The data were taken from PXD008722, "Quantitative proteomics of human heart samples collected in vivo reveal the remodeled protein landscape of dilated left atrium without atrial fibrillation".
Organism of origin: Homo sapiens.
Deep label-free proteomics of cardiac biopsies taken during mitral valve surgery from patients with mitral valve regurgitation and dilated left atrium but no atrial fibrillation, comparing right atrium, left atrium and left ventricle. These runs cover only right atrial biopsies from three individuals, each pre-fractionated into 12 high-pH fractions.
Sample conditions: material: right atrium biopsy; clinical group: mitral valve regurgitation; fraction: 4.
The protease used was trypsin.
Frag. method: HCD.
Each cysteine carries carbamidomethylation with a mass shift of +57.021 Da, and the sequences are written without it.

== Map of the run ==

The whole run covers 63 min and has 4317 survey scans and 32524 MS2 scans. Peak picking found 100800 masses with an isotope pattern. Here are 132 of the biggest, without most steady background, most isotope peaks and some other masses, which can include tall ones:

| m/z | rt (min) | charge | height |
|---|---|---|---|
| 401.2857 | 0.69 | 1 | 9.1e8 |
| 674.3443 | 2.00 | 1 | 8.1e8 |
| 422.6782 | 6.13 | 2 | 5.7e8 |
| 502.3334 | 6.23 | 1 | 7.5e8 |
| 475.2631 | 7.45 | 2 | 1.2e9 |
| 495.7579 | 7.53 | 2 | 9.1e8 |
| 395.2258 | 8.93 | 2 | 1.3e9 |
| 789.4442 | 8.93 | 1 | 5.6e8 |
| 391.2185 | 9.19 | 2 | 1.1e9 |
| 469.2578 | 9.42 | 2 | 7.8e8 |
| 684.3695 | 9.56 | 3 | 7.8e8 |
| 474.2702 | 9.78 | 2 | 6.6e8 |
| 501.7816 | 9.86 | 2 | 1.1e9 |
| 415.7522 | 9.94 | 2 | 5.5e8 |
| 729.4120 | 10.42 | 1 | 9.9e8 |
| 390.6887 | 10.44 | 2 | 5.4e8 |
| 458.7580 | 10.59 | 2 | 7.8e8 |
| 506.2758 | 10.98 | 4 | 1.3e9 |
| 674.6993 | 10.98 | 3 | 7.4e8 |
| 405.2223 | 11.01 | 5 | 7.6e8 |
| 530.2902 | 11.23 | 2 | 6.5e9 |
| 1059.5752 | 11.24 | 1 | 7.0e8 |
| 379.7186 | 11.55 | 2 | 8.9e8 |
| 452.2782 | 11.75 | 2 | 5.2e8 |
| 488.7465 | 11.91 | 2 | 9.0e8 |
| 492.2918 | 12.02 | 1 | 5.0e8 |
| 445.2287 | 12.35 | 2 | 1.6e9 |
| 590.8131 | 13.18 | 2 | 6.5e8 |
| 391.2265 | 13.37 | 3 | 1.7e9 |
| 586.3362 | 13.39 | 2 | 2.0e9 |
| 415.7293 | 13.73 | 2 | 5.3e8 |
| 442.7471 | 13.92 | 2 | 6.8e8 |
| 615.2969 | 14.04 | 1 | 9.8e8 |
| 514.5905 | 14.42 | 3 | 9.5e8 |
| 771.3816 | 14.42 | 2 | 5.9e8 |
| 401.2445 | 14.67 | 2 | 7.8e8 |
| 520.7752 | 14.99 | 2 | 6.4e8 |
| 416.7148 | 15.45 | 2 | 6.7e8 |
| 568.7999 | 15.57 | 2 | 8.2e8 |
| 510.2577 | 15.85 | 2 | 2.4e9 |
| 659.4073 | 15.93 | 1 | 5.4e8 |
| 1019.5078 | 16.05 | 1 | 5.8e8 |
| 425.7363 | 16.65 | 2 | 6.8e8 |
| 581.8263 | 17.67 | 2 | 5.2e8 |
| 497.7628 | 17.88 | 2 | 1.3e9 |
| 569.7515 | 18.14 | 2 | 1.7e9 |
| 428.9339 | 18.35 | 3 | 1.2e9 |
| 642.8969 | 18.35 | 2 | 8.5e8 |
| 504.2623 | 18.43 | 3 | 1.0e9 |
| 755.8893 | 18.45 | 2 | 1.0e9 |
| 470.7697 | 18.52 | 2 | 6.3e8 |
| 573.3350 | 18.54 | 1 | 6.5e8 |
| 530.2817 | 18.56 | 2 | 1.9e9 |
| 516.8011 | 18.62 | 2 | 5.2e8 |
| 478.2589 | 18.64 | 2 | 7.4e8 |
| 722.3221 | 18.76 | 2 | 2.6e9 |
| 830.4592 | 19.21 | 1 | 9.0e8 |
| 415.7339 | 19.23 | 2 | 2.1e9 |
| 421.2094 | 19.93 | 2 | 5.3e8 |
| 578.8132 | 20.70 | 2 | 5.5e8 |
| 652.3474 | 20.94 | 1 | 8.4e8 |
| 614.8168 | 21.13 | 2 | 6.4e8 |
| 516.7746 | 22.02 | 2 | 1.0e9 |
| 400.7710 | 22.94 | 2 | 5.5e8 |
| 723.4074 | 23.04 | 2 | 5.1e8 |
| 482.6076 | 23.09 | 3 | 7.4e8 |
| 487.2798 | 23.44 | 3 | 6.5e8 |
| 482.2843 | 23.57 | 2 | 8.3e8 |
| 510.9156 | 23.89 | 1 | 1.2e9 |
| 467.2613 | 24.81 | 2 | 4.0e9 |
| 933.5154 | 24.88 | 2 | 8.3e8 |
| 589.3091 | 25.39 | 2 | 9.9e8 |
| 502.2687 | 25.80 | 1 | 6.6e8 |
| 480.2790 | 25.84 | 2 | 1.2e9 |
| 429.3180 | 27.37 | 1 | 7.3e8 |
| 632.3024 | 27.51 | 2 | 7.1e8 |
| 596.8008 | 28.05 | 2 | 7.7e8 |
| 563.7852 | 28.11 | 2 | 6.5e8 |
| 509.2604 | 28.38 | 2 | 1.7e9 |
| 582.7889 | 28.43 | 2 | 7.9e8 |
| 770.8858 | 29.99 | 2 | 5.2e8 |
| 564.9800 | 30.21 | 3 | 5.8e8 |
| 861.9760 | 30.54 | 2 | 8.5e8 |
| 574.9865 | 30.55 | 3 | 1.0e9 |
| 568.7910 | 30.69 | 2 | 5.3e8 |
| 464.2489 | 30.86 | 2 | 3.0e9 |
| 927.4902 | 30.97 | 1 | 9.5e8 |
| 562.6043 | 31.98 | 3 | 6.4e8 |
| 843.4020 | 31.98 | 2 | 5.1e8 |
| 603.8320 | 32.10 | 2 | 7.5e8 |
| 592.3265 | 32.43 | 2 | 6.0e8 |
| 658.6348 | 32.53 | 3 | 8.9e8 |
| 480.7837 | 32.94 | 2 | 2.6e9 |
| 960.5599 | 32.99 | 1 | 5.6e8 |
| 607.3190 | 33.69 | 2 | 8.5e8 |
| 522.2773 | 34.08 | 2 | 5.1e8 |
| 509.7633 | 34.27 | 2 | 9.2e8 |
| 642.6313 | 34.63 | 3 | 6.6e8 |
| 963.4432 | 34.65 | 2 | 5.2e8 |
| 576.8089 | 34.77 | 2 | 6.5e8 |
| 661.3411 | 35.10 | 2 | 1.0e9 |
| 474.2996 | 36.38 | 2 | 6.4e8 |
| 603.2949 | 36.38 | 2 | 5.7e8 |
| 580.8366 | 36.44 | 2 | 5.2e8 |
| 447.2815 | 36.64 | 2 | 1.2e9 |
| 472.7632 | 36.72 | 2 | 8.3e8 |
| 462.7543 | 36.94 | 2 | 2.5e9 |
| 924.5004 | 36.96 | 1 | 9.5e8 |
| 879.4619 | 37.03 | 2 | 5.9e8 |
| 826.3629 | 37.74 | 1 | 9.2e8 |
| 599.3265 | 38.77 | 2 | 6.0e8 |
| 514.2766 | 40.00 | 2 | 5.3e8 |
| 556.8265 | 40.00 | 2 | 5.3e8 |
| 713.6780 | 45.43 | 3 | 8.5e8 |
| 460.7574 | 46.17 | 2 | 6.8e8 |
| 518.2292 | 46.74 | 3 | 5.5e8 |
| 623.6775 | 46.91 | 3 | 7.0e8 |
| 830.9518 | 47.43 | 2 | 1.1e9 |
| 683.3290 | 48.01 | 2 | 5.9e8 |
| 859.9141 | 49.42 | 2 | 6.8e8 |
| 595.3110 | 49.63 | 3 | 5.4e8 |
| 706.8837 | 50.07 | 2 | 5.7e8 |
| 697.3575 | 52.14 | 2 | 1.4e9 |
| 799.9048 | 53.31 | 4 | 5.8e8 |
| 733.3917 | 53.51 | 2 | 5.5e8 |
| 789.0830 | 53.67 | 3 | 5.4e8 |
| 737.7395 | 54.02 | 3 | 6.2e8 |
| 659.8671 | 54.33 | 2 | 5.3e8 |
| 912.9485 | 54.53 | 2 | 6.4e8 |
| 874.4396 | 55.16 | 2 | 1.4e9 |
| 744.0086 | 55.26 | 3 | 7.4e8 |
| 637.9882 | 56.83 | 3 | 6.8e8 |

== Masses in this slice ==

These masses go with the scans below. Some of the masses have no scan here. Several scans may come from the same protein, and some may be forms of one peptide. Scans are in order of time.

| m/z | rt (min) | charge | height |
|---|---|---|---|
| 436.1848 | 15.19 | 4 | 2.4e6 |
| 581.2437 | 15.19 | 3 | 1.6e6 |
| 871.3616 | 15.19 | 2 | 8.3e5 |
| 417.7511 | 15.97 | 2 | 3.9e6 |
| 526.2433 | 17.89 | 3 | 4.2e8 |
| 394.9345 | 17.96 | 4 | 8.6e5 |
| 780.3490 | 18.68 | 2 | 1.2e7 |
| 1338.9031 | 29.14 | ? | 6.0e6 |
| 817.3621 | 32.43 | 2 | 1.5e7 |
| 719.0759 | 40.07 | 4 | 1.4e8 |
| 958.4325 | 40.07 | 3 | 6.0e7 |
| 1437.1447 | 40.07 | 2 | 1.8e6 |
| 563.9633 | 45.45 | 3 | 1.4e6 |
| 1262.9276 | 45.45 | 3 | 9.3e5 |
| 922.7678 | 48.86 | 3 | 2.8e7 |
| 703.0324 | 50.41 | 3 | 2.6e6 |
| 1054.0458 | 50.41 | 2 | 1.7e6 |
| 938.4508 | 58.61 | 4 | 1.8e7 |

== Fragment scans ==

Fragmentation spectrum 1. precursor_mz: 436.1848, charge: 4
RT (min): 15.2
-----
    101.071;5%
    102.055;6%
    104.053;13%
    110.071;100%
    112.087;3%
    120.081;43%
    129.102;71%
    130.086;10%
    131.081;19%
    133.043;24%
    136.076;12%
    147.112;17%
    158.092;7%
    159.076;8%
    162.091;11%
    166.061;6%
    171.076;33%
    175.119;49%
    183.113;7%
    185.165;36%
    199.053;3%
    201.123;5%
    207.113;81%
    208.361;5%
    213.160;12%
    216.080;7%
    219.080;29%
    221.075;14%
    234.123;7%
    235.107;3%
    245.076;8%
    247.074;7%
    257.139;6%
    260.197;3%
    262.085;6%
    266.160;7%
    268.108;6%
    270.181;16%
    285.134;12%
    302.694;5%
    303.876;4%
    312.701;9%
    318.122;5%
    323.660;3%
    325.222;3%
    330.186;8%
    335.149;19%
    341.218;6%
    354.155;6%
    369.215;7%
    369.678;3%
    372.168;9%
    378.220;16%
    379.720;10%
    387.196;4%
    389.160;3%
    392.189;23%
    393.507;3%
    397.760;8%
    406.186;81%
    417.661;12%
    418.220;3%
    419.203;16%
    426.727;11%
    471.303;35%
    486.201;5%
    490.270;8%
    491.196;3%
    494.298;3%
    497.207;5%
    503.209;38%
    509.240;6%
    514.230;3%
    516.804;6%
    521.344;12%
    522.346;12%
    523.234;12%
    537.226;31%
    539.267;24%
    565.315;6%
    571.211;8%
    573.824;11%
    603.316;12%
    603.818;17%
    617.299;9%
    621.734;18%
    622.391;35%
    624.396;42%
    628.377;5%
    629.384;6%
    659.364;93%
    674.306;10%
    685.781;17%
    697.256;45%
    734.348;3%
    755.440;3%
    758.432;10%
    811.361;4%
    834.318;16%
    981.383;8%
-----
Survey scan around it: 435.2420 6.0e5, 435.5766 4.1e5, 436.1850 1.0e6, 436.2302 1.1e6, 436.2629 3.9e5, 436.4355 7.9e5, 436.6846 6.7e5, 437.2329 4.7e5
Assignments: 175.12 = y1 | 335.15 = y2 | 406.19 = y3 | 537.23 = y4 | 697.26 = y5 | 834.32 = y6 | 417.66 = y6++ | 981.38 = y7 | 491.20 = y7++ | 571.21 = y8++ | 621.73 = y9++ | 685.78 = y10++ | 503.21 = y11+++ | 235.11 = b2 | 372.17 = b3 | 523.23 = b8++ | 158.09 = y1-NH3 | 318.12 = y2-NH3 | 389.16 = y3-NH3 | 354.16 = b3-H2O | 514.23 = b8-H2O++ | 207.11 = a2 | 104.05 = M immonium | 110.07 = H immonium | 112.09 = R-NH3 immonium | 120.08 = F immonium | 133.04 = C(cam) immonium
Sequences that fit:
  SFHKTCFHCMACR [99%]

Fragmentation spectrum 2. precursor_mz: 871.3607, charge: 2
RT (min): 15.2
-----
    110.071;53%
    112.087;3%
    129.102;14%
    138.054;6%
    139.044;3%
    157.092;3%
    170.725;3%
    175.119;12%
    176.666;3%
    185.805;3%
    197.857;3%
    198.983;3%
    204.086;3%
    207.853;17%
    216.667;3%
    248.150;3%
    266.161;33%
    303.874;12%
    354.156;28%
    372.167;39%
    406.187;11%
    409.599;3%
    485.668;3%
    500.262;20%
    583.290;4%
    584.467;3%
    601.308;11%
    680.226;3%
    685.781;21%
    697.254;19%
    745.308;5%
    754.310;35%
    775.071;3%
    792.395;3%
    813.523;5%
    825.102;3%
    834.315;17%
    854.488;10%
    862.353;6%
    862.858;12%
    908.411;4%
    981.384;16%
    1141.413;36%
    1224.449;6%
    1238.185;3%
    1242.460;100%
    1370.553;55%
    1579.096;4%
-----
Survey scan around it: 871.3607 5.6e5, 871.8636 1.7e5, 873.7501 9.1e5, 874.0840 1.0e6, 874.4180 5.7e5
The same neutral mass as scan 1, at another charge and at about the same time. The peaks in common include scan 1's b3, y1, y3, y5, y6, y7 and y10++.
Assignments: 175.12 = y1 | 406.19 = y3 | 697.25 = y5 | 834.32 = y6 | 981.38 = y7 | 1141.41 = y8 | 1242.46 = y9 | 1370.55 = y10 | 685.78 = y10++ | 754.31 = y11++ | 372.17 = b3 | 500.26 = b4 | 601.31 = b5 | 908.41 = b7 | 680.23 = y5-NH3 | 1224.45 = y9-H2O | 745.31 = y11-H2O++ | 354.16 = b3-H2O | 862.35 = p-H2O++ | 266.16 = HK internal | 110.07 = H immonium | 112.09 = R-NH3 immonium | 862.86 = p-H2O++ 13C
Sequences that fit:
  SFHKTCFHCMACR [99%]

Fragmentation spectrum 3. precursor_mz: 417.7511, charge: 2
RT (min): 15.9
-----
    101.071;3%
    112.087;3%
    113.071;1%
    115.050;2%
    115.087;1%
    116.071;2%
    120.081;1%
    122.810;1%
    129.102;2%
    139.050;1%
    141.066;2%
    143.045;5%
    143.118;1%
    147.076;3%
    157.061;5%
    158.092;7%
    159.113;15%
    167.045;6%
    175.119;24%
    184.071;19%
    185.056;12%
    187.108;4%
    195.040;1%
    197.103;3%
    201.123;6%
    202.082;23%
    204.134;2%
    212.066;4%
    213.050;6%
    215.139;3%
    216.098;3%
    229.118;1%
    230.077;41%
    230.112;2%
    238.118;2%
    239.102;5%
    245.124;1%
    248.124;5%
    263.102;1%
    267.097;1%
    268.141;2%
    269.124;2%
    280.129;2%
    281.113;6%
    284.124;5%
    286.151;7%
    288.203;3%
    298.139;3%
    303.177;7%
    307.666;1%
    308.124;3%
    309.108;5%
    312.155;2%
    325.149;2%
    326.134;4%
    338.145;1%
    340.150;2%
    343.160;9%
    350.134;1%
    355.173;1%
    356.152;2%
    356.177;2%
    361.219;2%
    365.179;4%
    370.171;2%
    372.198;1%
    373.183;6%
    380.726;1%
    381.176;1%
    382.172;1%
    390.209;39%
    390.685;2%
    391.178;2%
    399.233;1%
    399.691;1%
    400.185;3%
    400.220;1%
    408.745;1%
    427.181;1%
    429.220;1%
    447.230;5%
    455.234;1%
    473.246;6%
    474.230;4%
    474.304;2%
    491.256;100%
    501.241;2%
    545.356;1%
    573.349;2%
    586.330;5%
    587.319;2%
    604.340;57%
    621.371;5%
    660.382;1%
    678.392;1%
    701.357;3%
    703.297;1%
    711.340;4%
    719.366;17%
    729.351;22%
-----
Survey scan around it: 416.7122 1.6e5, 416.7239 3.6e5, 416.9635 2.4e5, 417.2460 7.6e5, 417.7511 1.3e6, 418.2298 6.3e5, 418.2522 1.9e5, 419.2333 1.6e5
Assignments: 175.12 = y1 | 361.22 = y3 | 474.30 = y4 | 621.37 = y5 | 573.35 = b5 | 660.38 = b6 | 158.09 = y1-NH3 | 245.12 = y2-NH3 | 604.34 = y5-NH3 | 380.73 = y6-NH3++ | 197.10 = b2-NH3 | 545.36 = a5 | 408.75 = p-H2O++ | 112.09 = R-NH3 immonium | 120.08 = F immonium
Sequences that fit:
  GRFIVSR [98%]

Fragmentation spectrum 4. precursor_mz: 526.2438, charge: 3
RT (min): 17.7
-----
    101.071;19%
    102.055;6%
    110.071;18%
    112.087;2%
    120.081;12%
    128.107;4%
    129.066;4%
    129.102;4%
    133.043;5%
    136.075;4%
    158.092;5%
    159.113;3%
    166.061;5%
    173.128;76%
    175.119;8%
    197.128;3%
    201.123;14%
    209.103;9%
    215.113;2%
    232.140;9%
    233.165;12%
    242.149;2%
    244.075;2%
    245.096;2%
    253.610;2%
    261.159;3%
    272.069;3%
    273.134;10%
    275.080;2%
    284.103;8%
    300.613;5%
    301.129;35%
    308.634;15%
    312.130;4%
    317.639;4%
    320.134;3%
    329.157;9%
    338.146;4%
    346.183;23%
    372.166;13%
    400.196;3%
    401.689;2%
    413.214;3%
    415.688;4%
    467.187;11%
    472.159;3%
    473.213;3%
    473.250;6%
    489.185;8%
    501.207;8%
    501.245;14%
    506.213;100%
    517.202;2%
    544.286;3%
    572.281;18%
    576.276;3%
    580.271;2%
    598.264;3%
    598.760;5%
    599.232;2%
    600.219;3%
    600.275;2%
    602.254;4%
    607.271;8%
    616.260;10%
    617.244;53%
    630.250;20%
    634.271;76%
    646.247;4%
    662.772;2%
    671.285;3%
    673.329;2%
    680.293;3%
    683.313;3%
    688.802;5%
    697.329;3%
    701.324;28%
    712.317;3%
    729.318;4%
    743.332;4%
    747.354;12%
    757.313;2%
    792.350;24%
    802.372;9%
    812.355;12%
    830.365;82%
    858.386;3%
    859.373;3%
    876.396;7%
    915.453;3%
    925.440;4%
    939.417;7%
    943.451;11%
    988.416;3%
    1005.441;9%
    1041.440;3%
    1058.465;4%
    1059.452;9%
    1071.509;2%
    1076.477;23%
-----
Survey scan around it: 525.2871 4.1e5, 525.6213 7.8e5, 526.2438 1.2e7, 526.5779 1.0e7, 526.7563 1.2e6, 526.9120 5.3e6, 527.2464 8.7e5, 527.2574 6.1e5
Assignments: 175.12 = y1 | 232.14 = y2 | 346.18 = y3 | 506.21 = y4 | 253.61 = y4++ | 634.27 = y5 | 317.64 = y5++ | 747.35 = y6 | 876.40 = y7 | 1005.44 = y8 | 1076.48 = y9 | 607.27 = y10++ | 688.80 = y11++ | 201.12 = b2 | 501.25 = b4 | 572.28 = b5 | 701.32 = b6 | 830.37 = b7 | 415.69 = b7++ | 943.45 = b8 | 1071.51 = b9 | 158.09 = y1-NH3 | 215.11 = y2-NH3 | 329.16 = y3-NH3 | 489.19 = y4-NH3 | 245.10 = y4-NH3++ | 617.24 = y5-NH3 | 858.39 = y7-H2O | 859.37 = y7-NH3 | 988.42 = y8-NH3 | 1058.47 = y9-H2O | 1059.45 = y9-NH3 | 598.26 = y10-H2O++ | 598.76 = y10-NH3++ | 680.29 = y11-NH3++ | 683.31 = b6-H2O | 812.36 = b7-H2O | 925.44 = b8-H2O | 173.13 = a2 | 473.25 = a4 | 544.29 = a5 | 673.33 = a6 | 802.37 = a7 | 915.45 = a8 | 209.10 = HA internal | 242.15 = IQ internal | 273.13 = YH-CO internal | 275.08 = CN internal | 301.13 = YH internal | 320.13 = HAE-H2O internal | 338.15 = HAE internal | 372.17 = YHA internal | 400.20 = VYH internal | 467.19 = HAEE internal | 501.21 = YHAE internal | 101.07 = Q immonium | 102.06 = E immonium | 110.07 = H immonium | 112.09 = R-NH3 immonium | 133.04 = C(cam) immonium | 136.08 = Y immonium
Sequences that fit:
  TVYHAEEIQCNGR [99%]

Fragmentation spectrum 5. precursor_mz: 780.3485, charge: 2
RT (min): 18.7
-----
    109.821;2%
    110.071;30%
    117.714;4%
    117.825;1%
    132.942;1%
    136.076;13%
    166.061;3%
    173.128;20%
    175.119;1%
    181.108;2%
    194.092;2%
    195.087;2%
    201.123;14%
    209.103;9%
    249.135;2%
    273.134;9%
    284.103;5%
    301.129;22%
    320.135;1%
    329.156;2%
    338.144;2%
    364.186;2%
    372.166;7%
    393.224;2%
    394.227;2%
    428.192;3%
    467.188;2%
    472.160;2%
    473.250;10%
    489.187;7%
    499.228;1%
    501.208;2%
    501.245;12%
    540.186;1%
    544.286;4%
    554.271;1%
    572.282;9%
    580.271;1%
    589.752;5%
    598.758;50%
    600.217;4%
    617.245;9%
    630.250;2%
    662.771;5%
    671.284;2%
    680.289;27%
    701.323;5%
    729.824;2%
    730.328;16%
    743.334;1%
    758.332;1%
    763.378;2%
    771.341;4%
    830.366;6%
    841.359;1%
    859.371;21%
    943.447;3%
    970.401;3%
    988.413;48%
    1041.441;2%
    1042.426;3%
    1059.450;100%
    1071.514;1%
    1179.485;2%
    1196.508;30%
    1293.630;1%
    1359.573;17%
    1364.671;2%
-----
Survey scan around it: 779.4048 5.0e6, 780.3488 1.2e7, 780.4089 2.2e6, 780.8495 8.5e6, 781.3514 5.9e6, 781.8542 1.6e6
Against scan 4, this peptide measures about 17.03 Da lighter. Shared peaks include that scan's b2, b4, b5, b6, b7, b8, b9 and y1. Shifted by that mass: that scan's y3 to 329.16, y4 to 489.19, y5 to 617.25, y6 to 730.33, y7 to 859.37.
Assignments: 175.12 = y1 | 329.16 = y3 | 489.19 = y4 | 617.25 = y5 | 730.33 = y6 | 859.37 = y7 | 988.41 = y8 | 1059.45 = y9 | 1196.51 = y10 | 598.76 = y10++ | 1359.57 = y11 | 680.29 = y11++ | 729.82 = y12++ | 201.12 = b2 | 364.19 = b3 | 501.25 = b4 | 572.28 = b5 | 701.32 = b6 | 830.37 = b7 | 943.45 = b8 | 1071.51 = b9 | 472.16 = y4-NH3 | 600.22 = y5-NH3 | 841.36 = y7-H2O | 970.40 = y8-H2O | 1041.44 = y9-H2O | 1042.43 = y9-NH3 | 1179.49 = y10-NH3 | 589.75 = y10-H2O++ | 671.28 = y11-H2O++ | 554.27 = b5-H2O | 173.13 = a2 | 473.25 = a4 | 544.29 = a5 | 771.34 = p-H2O++ | 181.11 = HA-CO internal | 209.10 = HA internal | 273.13 = YH-CO internal | 301.13 = YH internal | 320.14 = HAE-H2O internal | 338.14 = HAE internal | 372.17 = YHA internal | 467.19 = HAEE internal | 501.21 = YHAE internal | 110.07 = H immonium | 136.08 = Y immonium
Sequences that fit:
  TVYHAEEIQCN(-17.03)GR [75%]

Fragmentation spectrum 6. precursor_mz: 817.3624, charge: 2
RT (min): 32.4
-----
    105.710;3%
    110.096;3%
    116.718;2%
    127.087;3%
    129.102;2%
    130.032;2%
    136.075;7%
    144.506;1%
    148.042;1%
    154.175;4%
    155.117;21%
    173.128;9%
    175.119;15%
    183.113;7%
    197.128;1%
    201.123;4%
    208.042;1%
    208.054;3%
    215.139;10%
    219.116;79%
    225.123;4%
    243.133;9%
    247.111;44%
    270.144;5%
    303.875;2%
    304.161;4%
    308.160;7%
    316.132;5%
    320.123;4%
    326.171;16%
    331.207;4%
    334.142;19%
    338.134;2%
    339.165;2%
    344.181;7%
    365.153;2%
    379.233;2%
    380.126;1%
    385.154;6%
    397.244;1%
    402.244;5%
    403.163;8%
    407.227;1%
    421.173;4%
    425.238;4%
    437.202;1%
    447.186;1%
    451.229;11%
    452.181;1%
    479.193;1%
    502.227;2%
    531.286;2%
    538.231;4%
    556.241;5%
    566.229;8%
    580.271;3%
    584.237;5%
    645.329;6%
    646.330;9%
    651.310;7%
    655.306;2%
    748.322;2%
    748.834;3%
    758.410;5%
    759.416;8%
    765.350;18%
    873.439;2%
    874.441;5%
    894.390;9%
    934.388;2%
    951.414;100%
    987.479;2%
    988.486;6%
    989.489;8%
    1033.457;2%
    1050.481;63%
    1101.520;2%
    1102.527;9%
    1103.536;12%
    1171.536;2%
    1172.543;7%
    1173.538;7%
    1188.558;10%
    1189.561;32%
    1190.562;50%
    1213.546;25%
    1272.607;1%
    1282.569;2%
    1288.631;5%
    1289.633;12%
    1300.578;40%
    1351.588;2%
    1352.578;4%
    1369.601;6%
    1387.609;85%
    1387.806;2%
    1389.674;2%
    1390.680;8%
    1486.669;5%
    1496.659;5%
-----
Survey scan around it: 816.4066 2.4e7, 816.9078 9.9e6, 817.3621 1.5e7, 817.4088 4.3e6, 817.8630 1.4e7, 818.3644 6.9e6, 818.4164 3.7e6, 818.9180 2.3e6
Assignments: 175.12 = y1 | 304.16 = y2 | 451.23 = y3 | 580.27 = y4 | 651.31 = y5 | 765.35 = y6 | 894.39 = y7 | 951.41 = y8 | 1050.48 = y9 | 1213.55 = y10 | 1300.58 = y11 | 1387.61 = y12 | 1486.67 = y13 | 247.11 = b2 | 334.14 = b3 | 421.17 = b4 | 584.24 = b5 | 748.32 = y6-NH3 | 934.39 = y8-NH3 | 1033.46 = y9-NH3 | 1282.57 = y11-H2O | 1369.60 = y12-H2O | 183.11 = b2-CH4SO | 270.14 = b3-CH4SO | 316.13 = b3-H2O | 403.16 = b4-H2O | 566.23 = b5-H2O | 219.12 = a2 | 556.24 = a5 | 320.12 = SSY-H2O internal | 338.13 = SSY internal | 437.20 = VSSY internal | 136.08 = Y immonium
Sequences that fit:
  M(+15.99)VSSYVGENAEFER [99%]
Likely also present: ELTVSNNDINEAGVR, 2+, precursor 815.90. Ions: 243.13 = b2 | 331.21 = y3 | 344.18 = b3 | 402.24 = y4 | 531.29 = y5 | 645.33 = y6 | 758.41 = y7 | 873.44 = y8 | 987.48 = y9 | 1101.52 = y10 | 1188.56 = y11

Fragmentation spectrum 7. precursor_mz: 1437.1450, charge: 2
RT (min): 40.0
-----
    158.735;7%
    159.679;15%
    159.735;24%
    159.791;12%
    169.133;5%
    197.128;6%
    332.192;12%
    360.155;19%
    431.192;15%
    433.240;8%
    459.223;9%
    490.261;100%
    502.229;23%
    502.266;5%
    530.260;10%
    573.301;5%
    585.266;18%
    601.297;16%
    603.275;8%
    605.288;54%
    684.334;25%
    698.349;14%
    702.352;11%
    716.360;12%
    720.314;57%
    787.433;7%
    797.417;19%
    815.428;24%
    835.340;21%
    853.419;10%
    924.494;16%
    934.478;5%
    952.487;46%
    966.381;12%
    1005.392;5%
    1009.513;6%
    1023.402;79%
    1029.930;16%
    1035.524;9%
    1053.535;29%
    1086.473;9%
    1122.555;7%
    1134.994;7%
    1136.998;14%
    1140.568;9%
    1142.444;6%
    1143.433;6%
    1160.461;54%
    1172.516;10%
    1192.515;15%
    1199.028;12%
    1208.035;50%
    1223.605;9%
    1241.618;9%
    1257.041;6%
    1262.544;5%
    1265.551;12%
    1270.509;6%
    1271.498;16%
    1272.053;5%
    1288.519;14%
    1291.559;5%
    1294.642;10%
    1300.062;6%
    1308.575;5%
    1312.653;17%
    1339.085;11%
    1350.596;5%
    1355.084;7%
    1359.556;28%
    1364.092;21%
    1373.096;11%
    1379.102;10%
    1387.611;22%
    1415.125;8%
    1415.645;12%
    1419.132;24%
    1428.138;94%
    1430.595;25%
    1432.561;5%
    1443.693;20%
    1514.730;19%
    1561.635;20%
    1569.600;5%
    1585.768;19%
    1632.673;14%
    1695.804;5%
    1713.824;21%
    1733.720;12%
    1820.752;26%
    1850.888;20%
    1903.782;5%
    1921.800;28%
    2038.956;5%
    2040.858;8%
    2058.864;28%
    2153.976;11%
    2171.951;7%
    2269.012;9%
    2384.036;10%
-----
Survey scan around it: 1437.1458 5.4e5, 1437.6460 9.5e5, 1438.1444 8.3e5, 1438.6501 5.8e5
Assignments: 332.19 = y3 | 433.24 = y4 | 490.26 = y5 | 605.29 = y6 | 720.31 = y7 | 835.34 = y8 | 966.38 = y9 | 1023.40 = y10 | 1160.46 = y11 | 1288.52 = y12 | 1359.56 = y13 | 1430.60 = y14 | 1561.64 = y15 | 1632.67 = y16 | 1733.72 = y17 | 1820.75 = y18 | 1921.80 = y19 | 2058.86 = y20 | 1029.93 = y20++ | 2171.95 = y21 | 1086.47 = y21++ | 1137.00 = y22++ | 1172.52 = y23++ | 1208.04 = y24++ | 1265.55 = y25++ | 1339.09 = y26++ | 1387.61 = y27++ | 197.13 = b2 | 459.22 = b4 | 530.26 = b5 | 601.30 = b6 | 815.43 = b8 | 952.49 = b9 | 1053.54 = b10 | 1140.57 = b11 | 1241.62 = b12 | 1312.65 = b13 | 1443.69 = b14 | 1514.73 = b15 | 1585.77 = b16 | 1713.82 = b17 | 1850.89 = b18 | 2038.96 = b20 | 2153.98 = b21 | 2269.01 = b22 | 1134.99 = b22++ | 2384.04 = b23 | 1192.52 = b23++ | 1300.06 = b26++ | 1364.09 = b27++ | 1005.39 = y10-H2O | 1142.44 = y11-H2O | 1143.43 = y11-NH3 | 1270.51 = y12-H2O | 1271.50 = y12-NH3 | 1903.78 = y19-H2O | 2040.86 = y20-H2O | 1199.03 = y24-H2O++ | 1257.04 = y25-NH3++ | 1379.10 = y27-NH3++ | 684.33 = b7-H2O | 797.42 = b8-H2O | 934.48 = b9-H2O | 1035.52 = b10-H2O | 1122.56 = b11-H2O | 1223.61 = b12-H2O | 1294.64 = b13-H2O | 1695.80 = b17-H2O | 1262.54 = b25-H2O++ | 1291.56 = b26-NH3++ | 1355.08 = b27-H2O++ | 169.13 = a2 | 502.27 = a5 | 573.30 = a6 | 787.43 = a8 | 924.49 = a9 | 1428.14 = p-H2O++ | 360.16 = PFD internal | 431.19 = PFDA internal | 502.23 = PFDAA internal | 603.28 = PFDAAT internal
Sequences that fit:
  VPFDAATLHTSTAMAAQHGMDDDGTGQK [99%]

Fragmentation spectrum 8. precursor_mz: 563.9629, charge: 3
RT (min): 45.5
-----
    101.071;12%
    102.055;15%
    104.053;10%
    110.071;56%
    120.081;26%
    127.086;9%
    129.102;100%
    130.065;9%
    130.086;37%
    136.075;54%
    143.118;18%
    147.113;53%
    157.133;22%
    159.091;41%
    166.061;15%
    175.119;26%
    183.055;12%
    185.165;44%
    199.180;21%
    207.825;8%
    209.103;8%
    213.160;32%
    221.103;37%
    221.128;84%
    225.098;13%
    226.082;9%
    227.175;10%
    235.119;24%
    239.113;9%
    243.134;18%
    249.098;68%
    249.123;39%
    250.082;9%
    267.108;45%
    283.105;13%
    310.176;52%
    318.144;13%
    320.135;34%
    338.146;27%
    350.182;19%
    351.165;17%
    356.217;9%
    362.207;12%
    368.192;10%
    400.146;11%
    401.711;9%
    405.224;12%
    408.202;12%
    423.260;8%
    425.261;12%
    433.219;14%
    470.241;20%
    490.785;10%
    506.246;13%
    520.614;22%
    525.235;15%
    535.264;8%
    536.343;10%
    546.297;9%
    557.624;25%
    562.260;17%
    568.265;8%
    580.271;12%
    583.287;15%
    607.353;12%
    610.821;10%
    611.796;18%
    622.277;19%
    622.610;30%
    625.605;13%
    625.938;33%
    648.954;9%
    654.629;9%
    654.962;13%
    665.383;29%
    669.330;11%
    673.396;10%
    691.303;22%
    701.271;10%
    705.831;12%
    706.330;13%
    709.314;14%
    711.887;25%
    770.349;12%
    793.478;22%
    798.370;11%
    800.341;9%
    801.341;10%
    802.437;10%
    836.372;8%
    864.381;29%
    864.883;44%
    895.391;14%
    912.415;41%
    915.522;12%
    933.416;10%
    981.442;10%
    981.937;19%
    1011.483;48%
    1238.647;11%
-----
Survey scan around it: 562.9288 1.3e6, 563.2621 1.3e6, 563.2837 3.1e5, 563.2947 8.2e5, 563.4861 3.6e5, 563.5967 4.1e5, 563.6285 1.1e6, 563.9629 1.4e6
Assignments: 147.11 = y1 | 310.18 = y2 | 423.26 = y3 | 536.34 = y4 | 665.38 = y5 | 793.48 = y6 | 267.11 = b2 | 338.15 = b3 | 580.27 = b5 | 709.31 = b6 | 895.39 = b7 | 129.10 = y1-H2O | 130.09 = y1-NH3 | 546.30 = y8-NH3++ | 249.10 = b2-H2O | 320.14 = b3-H2O | 433.22 = b4-H2O | 562.26 = b5-H2O | 691.30 = b6-H2O | 102.06 = a1 | 239.11 = a2 | 356.22 = ELI internal | 110.07 = H immonium | 136.08 = Y immonium | 159.09 = W immonium
Sequences that fit:
  EHAIEEWKELIYK via the M+2 peak [99%]

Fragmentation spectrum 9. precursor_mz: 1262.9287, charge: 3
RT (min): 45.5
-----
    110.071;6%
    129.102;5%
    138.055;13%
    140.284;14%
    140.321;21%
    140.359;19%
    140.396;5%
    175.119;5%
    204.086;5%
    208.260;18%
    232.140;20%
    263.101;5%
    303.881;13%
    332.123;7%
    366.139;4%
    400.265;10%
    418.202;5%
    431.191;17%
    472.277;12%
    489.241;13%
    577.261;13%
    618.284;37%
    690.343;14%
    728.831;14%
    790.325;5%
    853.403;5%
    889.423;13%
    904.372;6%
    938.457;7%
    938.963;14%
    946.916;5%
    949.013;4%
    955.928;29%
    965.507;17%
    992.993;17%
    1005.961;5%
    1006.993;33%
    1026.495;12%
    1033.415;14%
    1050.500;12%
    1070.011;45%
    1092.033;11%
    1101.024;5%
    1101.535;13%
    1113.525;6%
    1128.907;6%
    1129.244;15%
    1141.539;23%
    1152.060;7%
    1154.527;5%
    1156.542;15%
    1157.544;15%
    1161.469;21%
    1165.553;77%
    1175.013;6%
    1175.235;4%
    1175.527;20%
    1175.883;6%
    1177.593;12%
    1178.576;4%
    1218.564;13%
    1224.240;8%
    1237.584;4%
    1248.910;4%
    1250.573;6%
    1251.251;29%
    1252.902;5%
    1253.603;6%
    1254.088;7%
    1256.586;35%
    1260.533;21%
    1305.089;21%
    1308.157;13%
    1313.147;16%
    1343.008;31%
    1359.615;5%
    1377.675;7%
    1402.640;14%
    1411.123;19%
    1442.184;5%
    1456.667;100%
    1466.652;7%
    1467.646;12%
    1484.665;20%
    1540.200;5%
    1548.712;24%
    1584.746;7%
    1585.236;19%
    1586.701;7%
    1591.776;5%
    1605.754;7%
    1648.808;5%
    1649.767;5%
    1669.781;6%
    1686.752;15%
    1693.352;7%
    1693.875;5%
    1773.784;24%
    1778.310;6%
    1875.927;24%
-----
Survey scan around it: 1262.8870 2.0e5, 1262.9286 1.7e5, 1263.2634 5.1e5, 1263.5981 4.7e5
Assignments: 175.12 = y1 | 232.14 = y2 | 418.20 = y4 | 489.24 = y5 | 618.28 = y6 | 790.33 = y8 | 904.37 = y9 | 1033.42 = y10 | 1161.47 = y11 | 1260.53 = y12 | 1359.62 = y13 | 1456.67 = y14 | 728.83 = y14++ | 1686.75 = y16 | 1773.78 = y17 | 955.93 = y18++ | 1305.09 = y24++ | 1411.12 = y26++ | 1484.67 = y27++ | 1548.71 = y28++ | 1224.24 = y33+++ | 263.10 = b2 | 577.26 = b5 | 690.34 = b6 | 965.51 = b8 | 1177.59 = b10 | 1591.78 = b13 | 853.40 = b14++ | 1875.93 = b16 | 938.46 = b16++ | 1006.99 = b17++ | 1050.50 = b18++ | 1101.02 = b19++ | 1165.55 = b20++ | 1313.15 = b23++ | 1584.75 = b28++ | 946.92 = y18-H2O++ | 1540.20 = y28-NH3++ | 332.12 = b3-H2O | 431.19 = b4-H2O | 1092.03 = b19-H2O++ | 1156.54 = b20-H2O++ | 1256.59 = p-H2O+++ | 110.07 = H immonium | 938.96 = b16++ 13C | 1101.54 = b19++ 13C | 1585.24 = b28++ 13C
Sequences that fit:
  DFSVQIKFPDREENAVHSTEPVVQENGDEAGEGR via the M+1 peak [99%]

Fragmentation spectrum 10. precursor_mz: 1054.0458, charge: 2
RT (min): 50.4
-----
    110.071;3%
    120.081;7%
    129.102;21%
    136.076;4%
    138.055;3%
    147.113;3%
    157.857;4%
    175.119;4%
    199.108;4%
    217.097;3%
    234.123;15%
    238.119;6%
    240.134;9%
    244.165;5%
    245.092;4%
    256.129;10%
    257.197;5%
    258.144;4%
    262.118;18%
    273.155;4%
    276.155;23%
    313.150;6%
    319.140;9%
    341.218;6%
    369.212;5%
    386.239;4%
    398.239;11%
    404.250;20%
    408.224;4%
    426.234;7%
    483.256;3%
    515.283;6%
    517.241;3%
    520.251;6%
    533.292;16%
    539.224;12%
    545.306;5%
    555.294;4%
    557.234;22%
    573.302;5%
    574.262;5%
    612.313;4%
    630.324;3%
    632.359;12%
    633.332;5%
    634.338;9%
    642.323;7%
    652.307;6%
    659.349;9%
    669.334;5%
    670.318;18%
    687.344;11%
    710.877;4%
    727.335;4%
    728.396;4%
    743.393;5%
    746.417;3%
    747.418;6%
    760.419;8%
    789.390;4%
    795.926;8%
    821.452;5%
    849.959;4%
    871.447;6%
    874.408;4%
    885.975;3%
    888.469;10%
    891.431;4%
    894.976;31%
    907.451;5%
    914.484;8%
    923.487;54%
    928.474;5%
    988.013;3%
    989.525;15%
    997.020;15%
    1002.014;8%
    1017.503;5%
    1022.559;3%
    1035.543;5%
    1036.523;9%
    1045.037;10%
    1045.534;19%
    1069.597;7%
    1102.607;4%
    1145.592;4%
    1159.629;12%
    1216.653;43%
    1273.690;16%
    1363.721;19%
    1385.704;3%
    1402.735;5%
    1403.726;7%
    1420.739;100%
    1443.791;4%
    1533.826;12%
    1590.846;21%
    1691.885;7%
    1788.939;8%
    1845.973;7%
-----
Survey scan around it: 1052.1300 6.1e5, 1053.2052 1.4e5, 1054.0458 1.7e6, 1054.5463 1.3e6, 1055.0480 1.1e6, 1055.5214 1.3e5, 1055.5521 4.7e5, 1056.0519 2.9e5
Assignments: 276.16 = y2 | 404.25 = y3 | 533.29 = y4 | 632.36 = y5 | 760.42 = y6 | 888.47 = y7 | 989.53 = y8 | 1102.61 = y9 | 1159.63 = y10 | 1216.65 = y11 | 1363.72 = y12 | 1420.74 = y13 | 710.88 = y13++ | 1533.83 = y14 | 1590.85 = y15 | 795.93 = y15++ | 1691.89 = y16 | 1788.94 = y17 | 894.98 = y17++ | 1845.97 = y18 | 923.49 = y18++ | 997.02 = y19++ | 262.12 = b2 | 319.14 = b3 | 517.24 = b5 | 574.26 = b6 | 687.34 = b7 | 891.43 = b9 | 258.14 = y2-H2O | 386.24 = y3-H2O | 515.28 = y4-H2O | 743.39 = y6-NH3 | 871.45 = y7-NH3 | 1402.74 = y13-H2O | 1403.73 = y13-NH3 | 885.98 = y17-H2O++ | 914.48 = y18-H2O++ | 988.01 = y19-H2O++ | 245.09 = b2-NH3 | 557.23 = b6-NH3 | 669.33 = b7-H2O | 670.32 = b7-NH3 | 727.34 = b8-NH3 | 874.41 = b9-NH3 | 234.12 = a2 | 659.35 = a7 | 1045.04 = p-H2O++ | 1045.53 = p-NH3++ | 199.11 = PT internal | 238.12 = GPT-H2O internal | 256.13 = GPT internal | 257.20 = KK internal | 313.15 = GPTG internal | 369.21 = PTGI internal | 426.23 = PTGIG internal | 573.30 = PTGIGF internal | 120.08 = F immonium
Sequences that fit:
  NFGPTGIGFGGLTQQVEKKE [99%]

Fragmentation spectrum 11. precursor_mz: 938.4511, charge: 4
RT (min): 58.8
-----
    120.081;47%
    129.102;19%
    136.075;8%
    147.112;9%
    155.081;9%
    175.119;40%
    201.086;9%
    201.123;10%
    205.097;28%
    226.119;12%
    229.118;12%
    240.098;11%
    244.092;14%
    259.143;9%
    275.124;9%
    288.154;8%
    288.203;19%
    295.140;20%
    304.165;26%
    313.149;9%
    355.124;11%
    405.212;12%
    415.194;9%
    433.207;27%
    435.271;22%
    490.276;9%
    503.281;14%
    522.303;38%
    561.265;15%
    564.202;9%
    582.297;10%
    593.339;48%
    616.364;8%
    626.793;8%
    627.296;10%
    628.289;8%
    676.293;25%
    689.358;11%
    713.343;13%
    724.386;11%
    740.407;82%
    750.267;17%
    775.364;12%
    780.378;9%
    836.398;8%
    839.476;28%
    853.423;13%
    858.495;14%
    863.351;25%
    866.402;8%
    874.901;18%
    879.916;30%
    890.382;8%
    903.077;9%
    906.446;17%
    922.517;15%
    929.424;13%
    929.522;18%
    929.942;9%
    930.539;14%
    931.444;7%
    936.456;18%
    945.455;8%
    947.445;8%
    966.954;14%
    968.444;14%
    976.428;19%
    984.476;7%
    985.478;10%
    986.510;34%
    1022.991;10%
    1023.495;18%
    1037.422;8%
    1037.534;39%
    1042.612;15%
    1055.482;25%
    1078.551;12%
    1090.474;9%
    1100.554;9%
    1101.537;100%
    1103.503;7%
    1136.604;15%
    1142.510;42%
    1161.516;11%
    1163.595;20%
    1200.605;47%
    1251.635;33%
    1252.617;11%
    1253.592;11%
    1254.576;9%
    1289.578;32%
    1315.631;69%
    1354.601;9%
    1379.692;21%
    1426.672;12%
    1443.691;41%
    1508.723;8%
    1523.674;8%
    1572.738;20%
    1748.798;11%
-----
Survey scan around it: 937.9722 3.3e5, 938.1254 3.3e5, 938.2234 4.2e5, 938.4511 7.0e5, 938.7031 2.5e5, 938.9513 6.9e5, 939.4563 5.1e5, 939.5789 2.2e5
Assignments: 175.12 = y1 | 288.20 = y2 | 490.28 = y4 | 724.39 = y6 | 853.42 = y7 | 968.44 = y8 | 1055.48 = y9 | 1142.51 = y10 | 1289.58 = y11 | 1523.67 = y13 | 1748.80 = y16 | 874.90 = y16++ | 931.44 = y17++ | 1101.54 = y31+++ | 564.20 = b5 | 750.27 = b7 | 863.35 = b8 | 976.43 = b9 | 1090.47 = b10 | 1161.52 = b11 | 945.46 = b18++ | 836.40 = y7-NH3 | 879.92 = b17-H2O++ | 936.46 = b18-H2O++ | 226.12 = PGA internal | 313.15 = PGAS internal | 120.08 = F immonium
Sequences that fit:
  (-17.03)-QHEADADLINAGKETVTILPGASFFSSDESFAMIR [99%]

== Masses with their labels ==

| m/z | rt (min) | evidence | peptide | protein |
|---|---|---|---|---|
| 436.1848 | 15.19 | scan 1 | SFHKTCFHCMACR | CSRP3 |
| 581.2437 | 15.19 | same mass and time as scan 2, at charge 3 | SFHKTCFHCMACR | CSRP3 |
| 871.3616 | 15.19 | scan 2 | SFHKTCFHCMACR | CSRP3 |
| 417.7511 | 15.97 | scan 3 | GRFIVSR | - |
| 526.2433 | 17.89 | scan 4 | TVYHAEEIQCNGR | CSRP3 |
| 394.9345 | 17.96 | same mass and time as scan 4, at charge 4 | TVYHAEEIQCNGR | CSRP3 |
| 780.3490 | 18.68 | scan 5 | TVYHAEEIQCN(-17.03)GR (uncertain) | CSRP3, if the peptide is right |
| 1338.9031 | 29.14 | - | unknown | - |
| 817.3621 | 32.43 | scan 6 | M(+15.99)VSSYVGENAEFER | OXCT1 |
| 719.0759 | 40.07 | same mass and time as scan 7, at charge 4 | VPFDAATLHTSTAMAAQHGMDDDGTGQK | GSN |
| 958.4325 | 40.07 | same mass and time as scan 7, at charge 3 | VPFDAATLHTSTAMAAQHGMDDDGTGQK | GSN |
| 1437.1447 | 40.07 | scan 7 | VPFDAATLHTSTAMAAQHGMDDDGTGQK | GSN |
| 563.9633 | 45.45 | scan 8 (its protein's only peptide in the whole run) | EHAIEEWKELIYK via the M+2 peak | MAPK9 (rests on one peptide) |
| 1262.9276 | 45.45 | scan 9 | DFSVQIKFPDREENAVHSTEPVVQENGDEAGEGR via the M+1 peak | HDLBP |
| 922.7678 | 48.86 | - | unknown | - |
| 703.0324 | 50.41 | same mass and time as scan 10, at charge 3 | NFGPTGIGFGGLTQQVEKKE | CSRP3 |
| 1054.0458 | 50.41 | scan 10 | NFGPTGIGFGGLTQQVEKKE | CSRP3 |
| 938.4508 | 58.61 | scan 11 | (-17.03)-QHEADADLINAGKETVTILPGASFFSSDESFAMIR | OXCT1 |

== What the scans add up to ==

- Scans 1, 2, 4 and 10: 3 peptides of Cysteine and glycine-rich protein 3 (CSRP3, P50461). These scans cover residues 16-41 and 175-194 of its 194 residues. Scan 5 may belong here too.
- Scans 6 and 11: 2 peptides of Succinyl-CoA:3-ketoacid coenzyme A transferase 1, mitochondrial (OXCT1, P55809). These scans cover residues 111-124 and 356-390 of its 520 residues.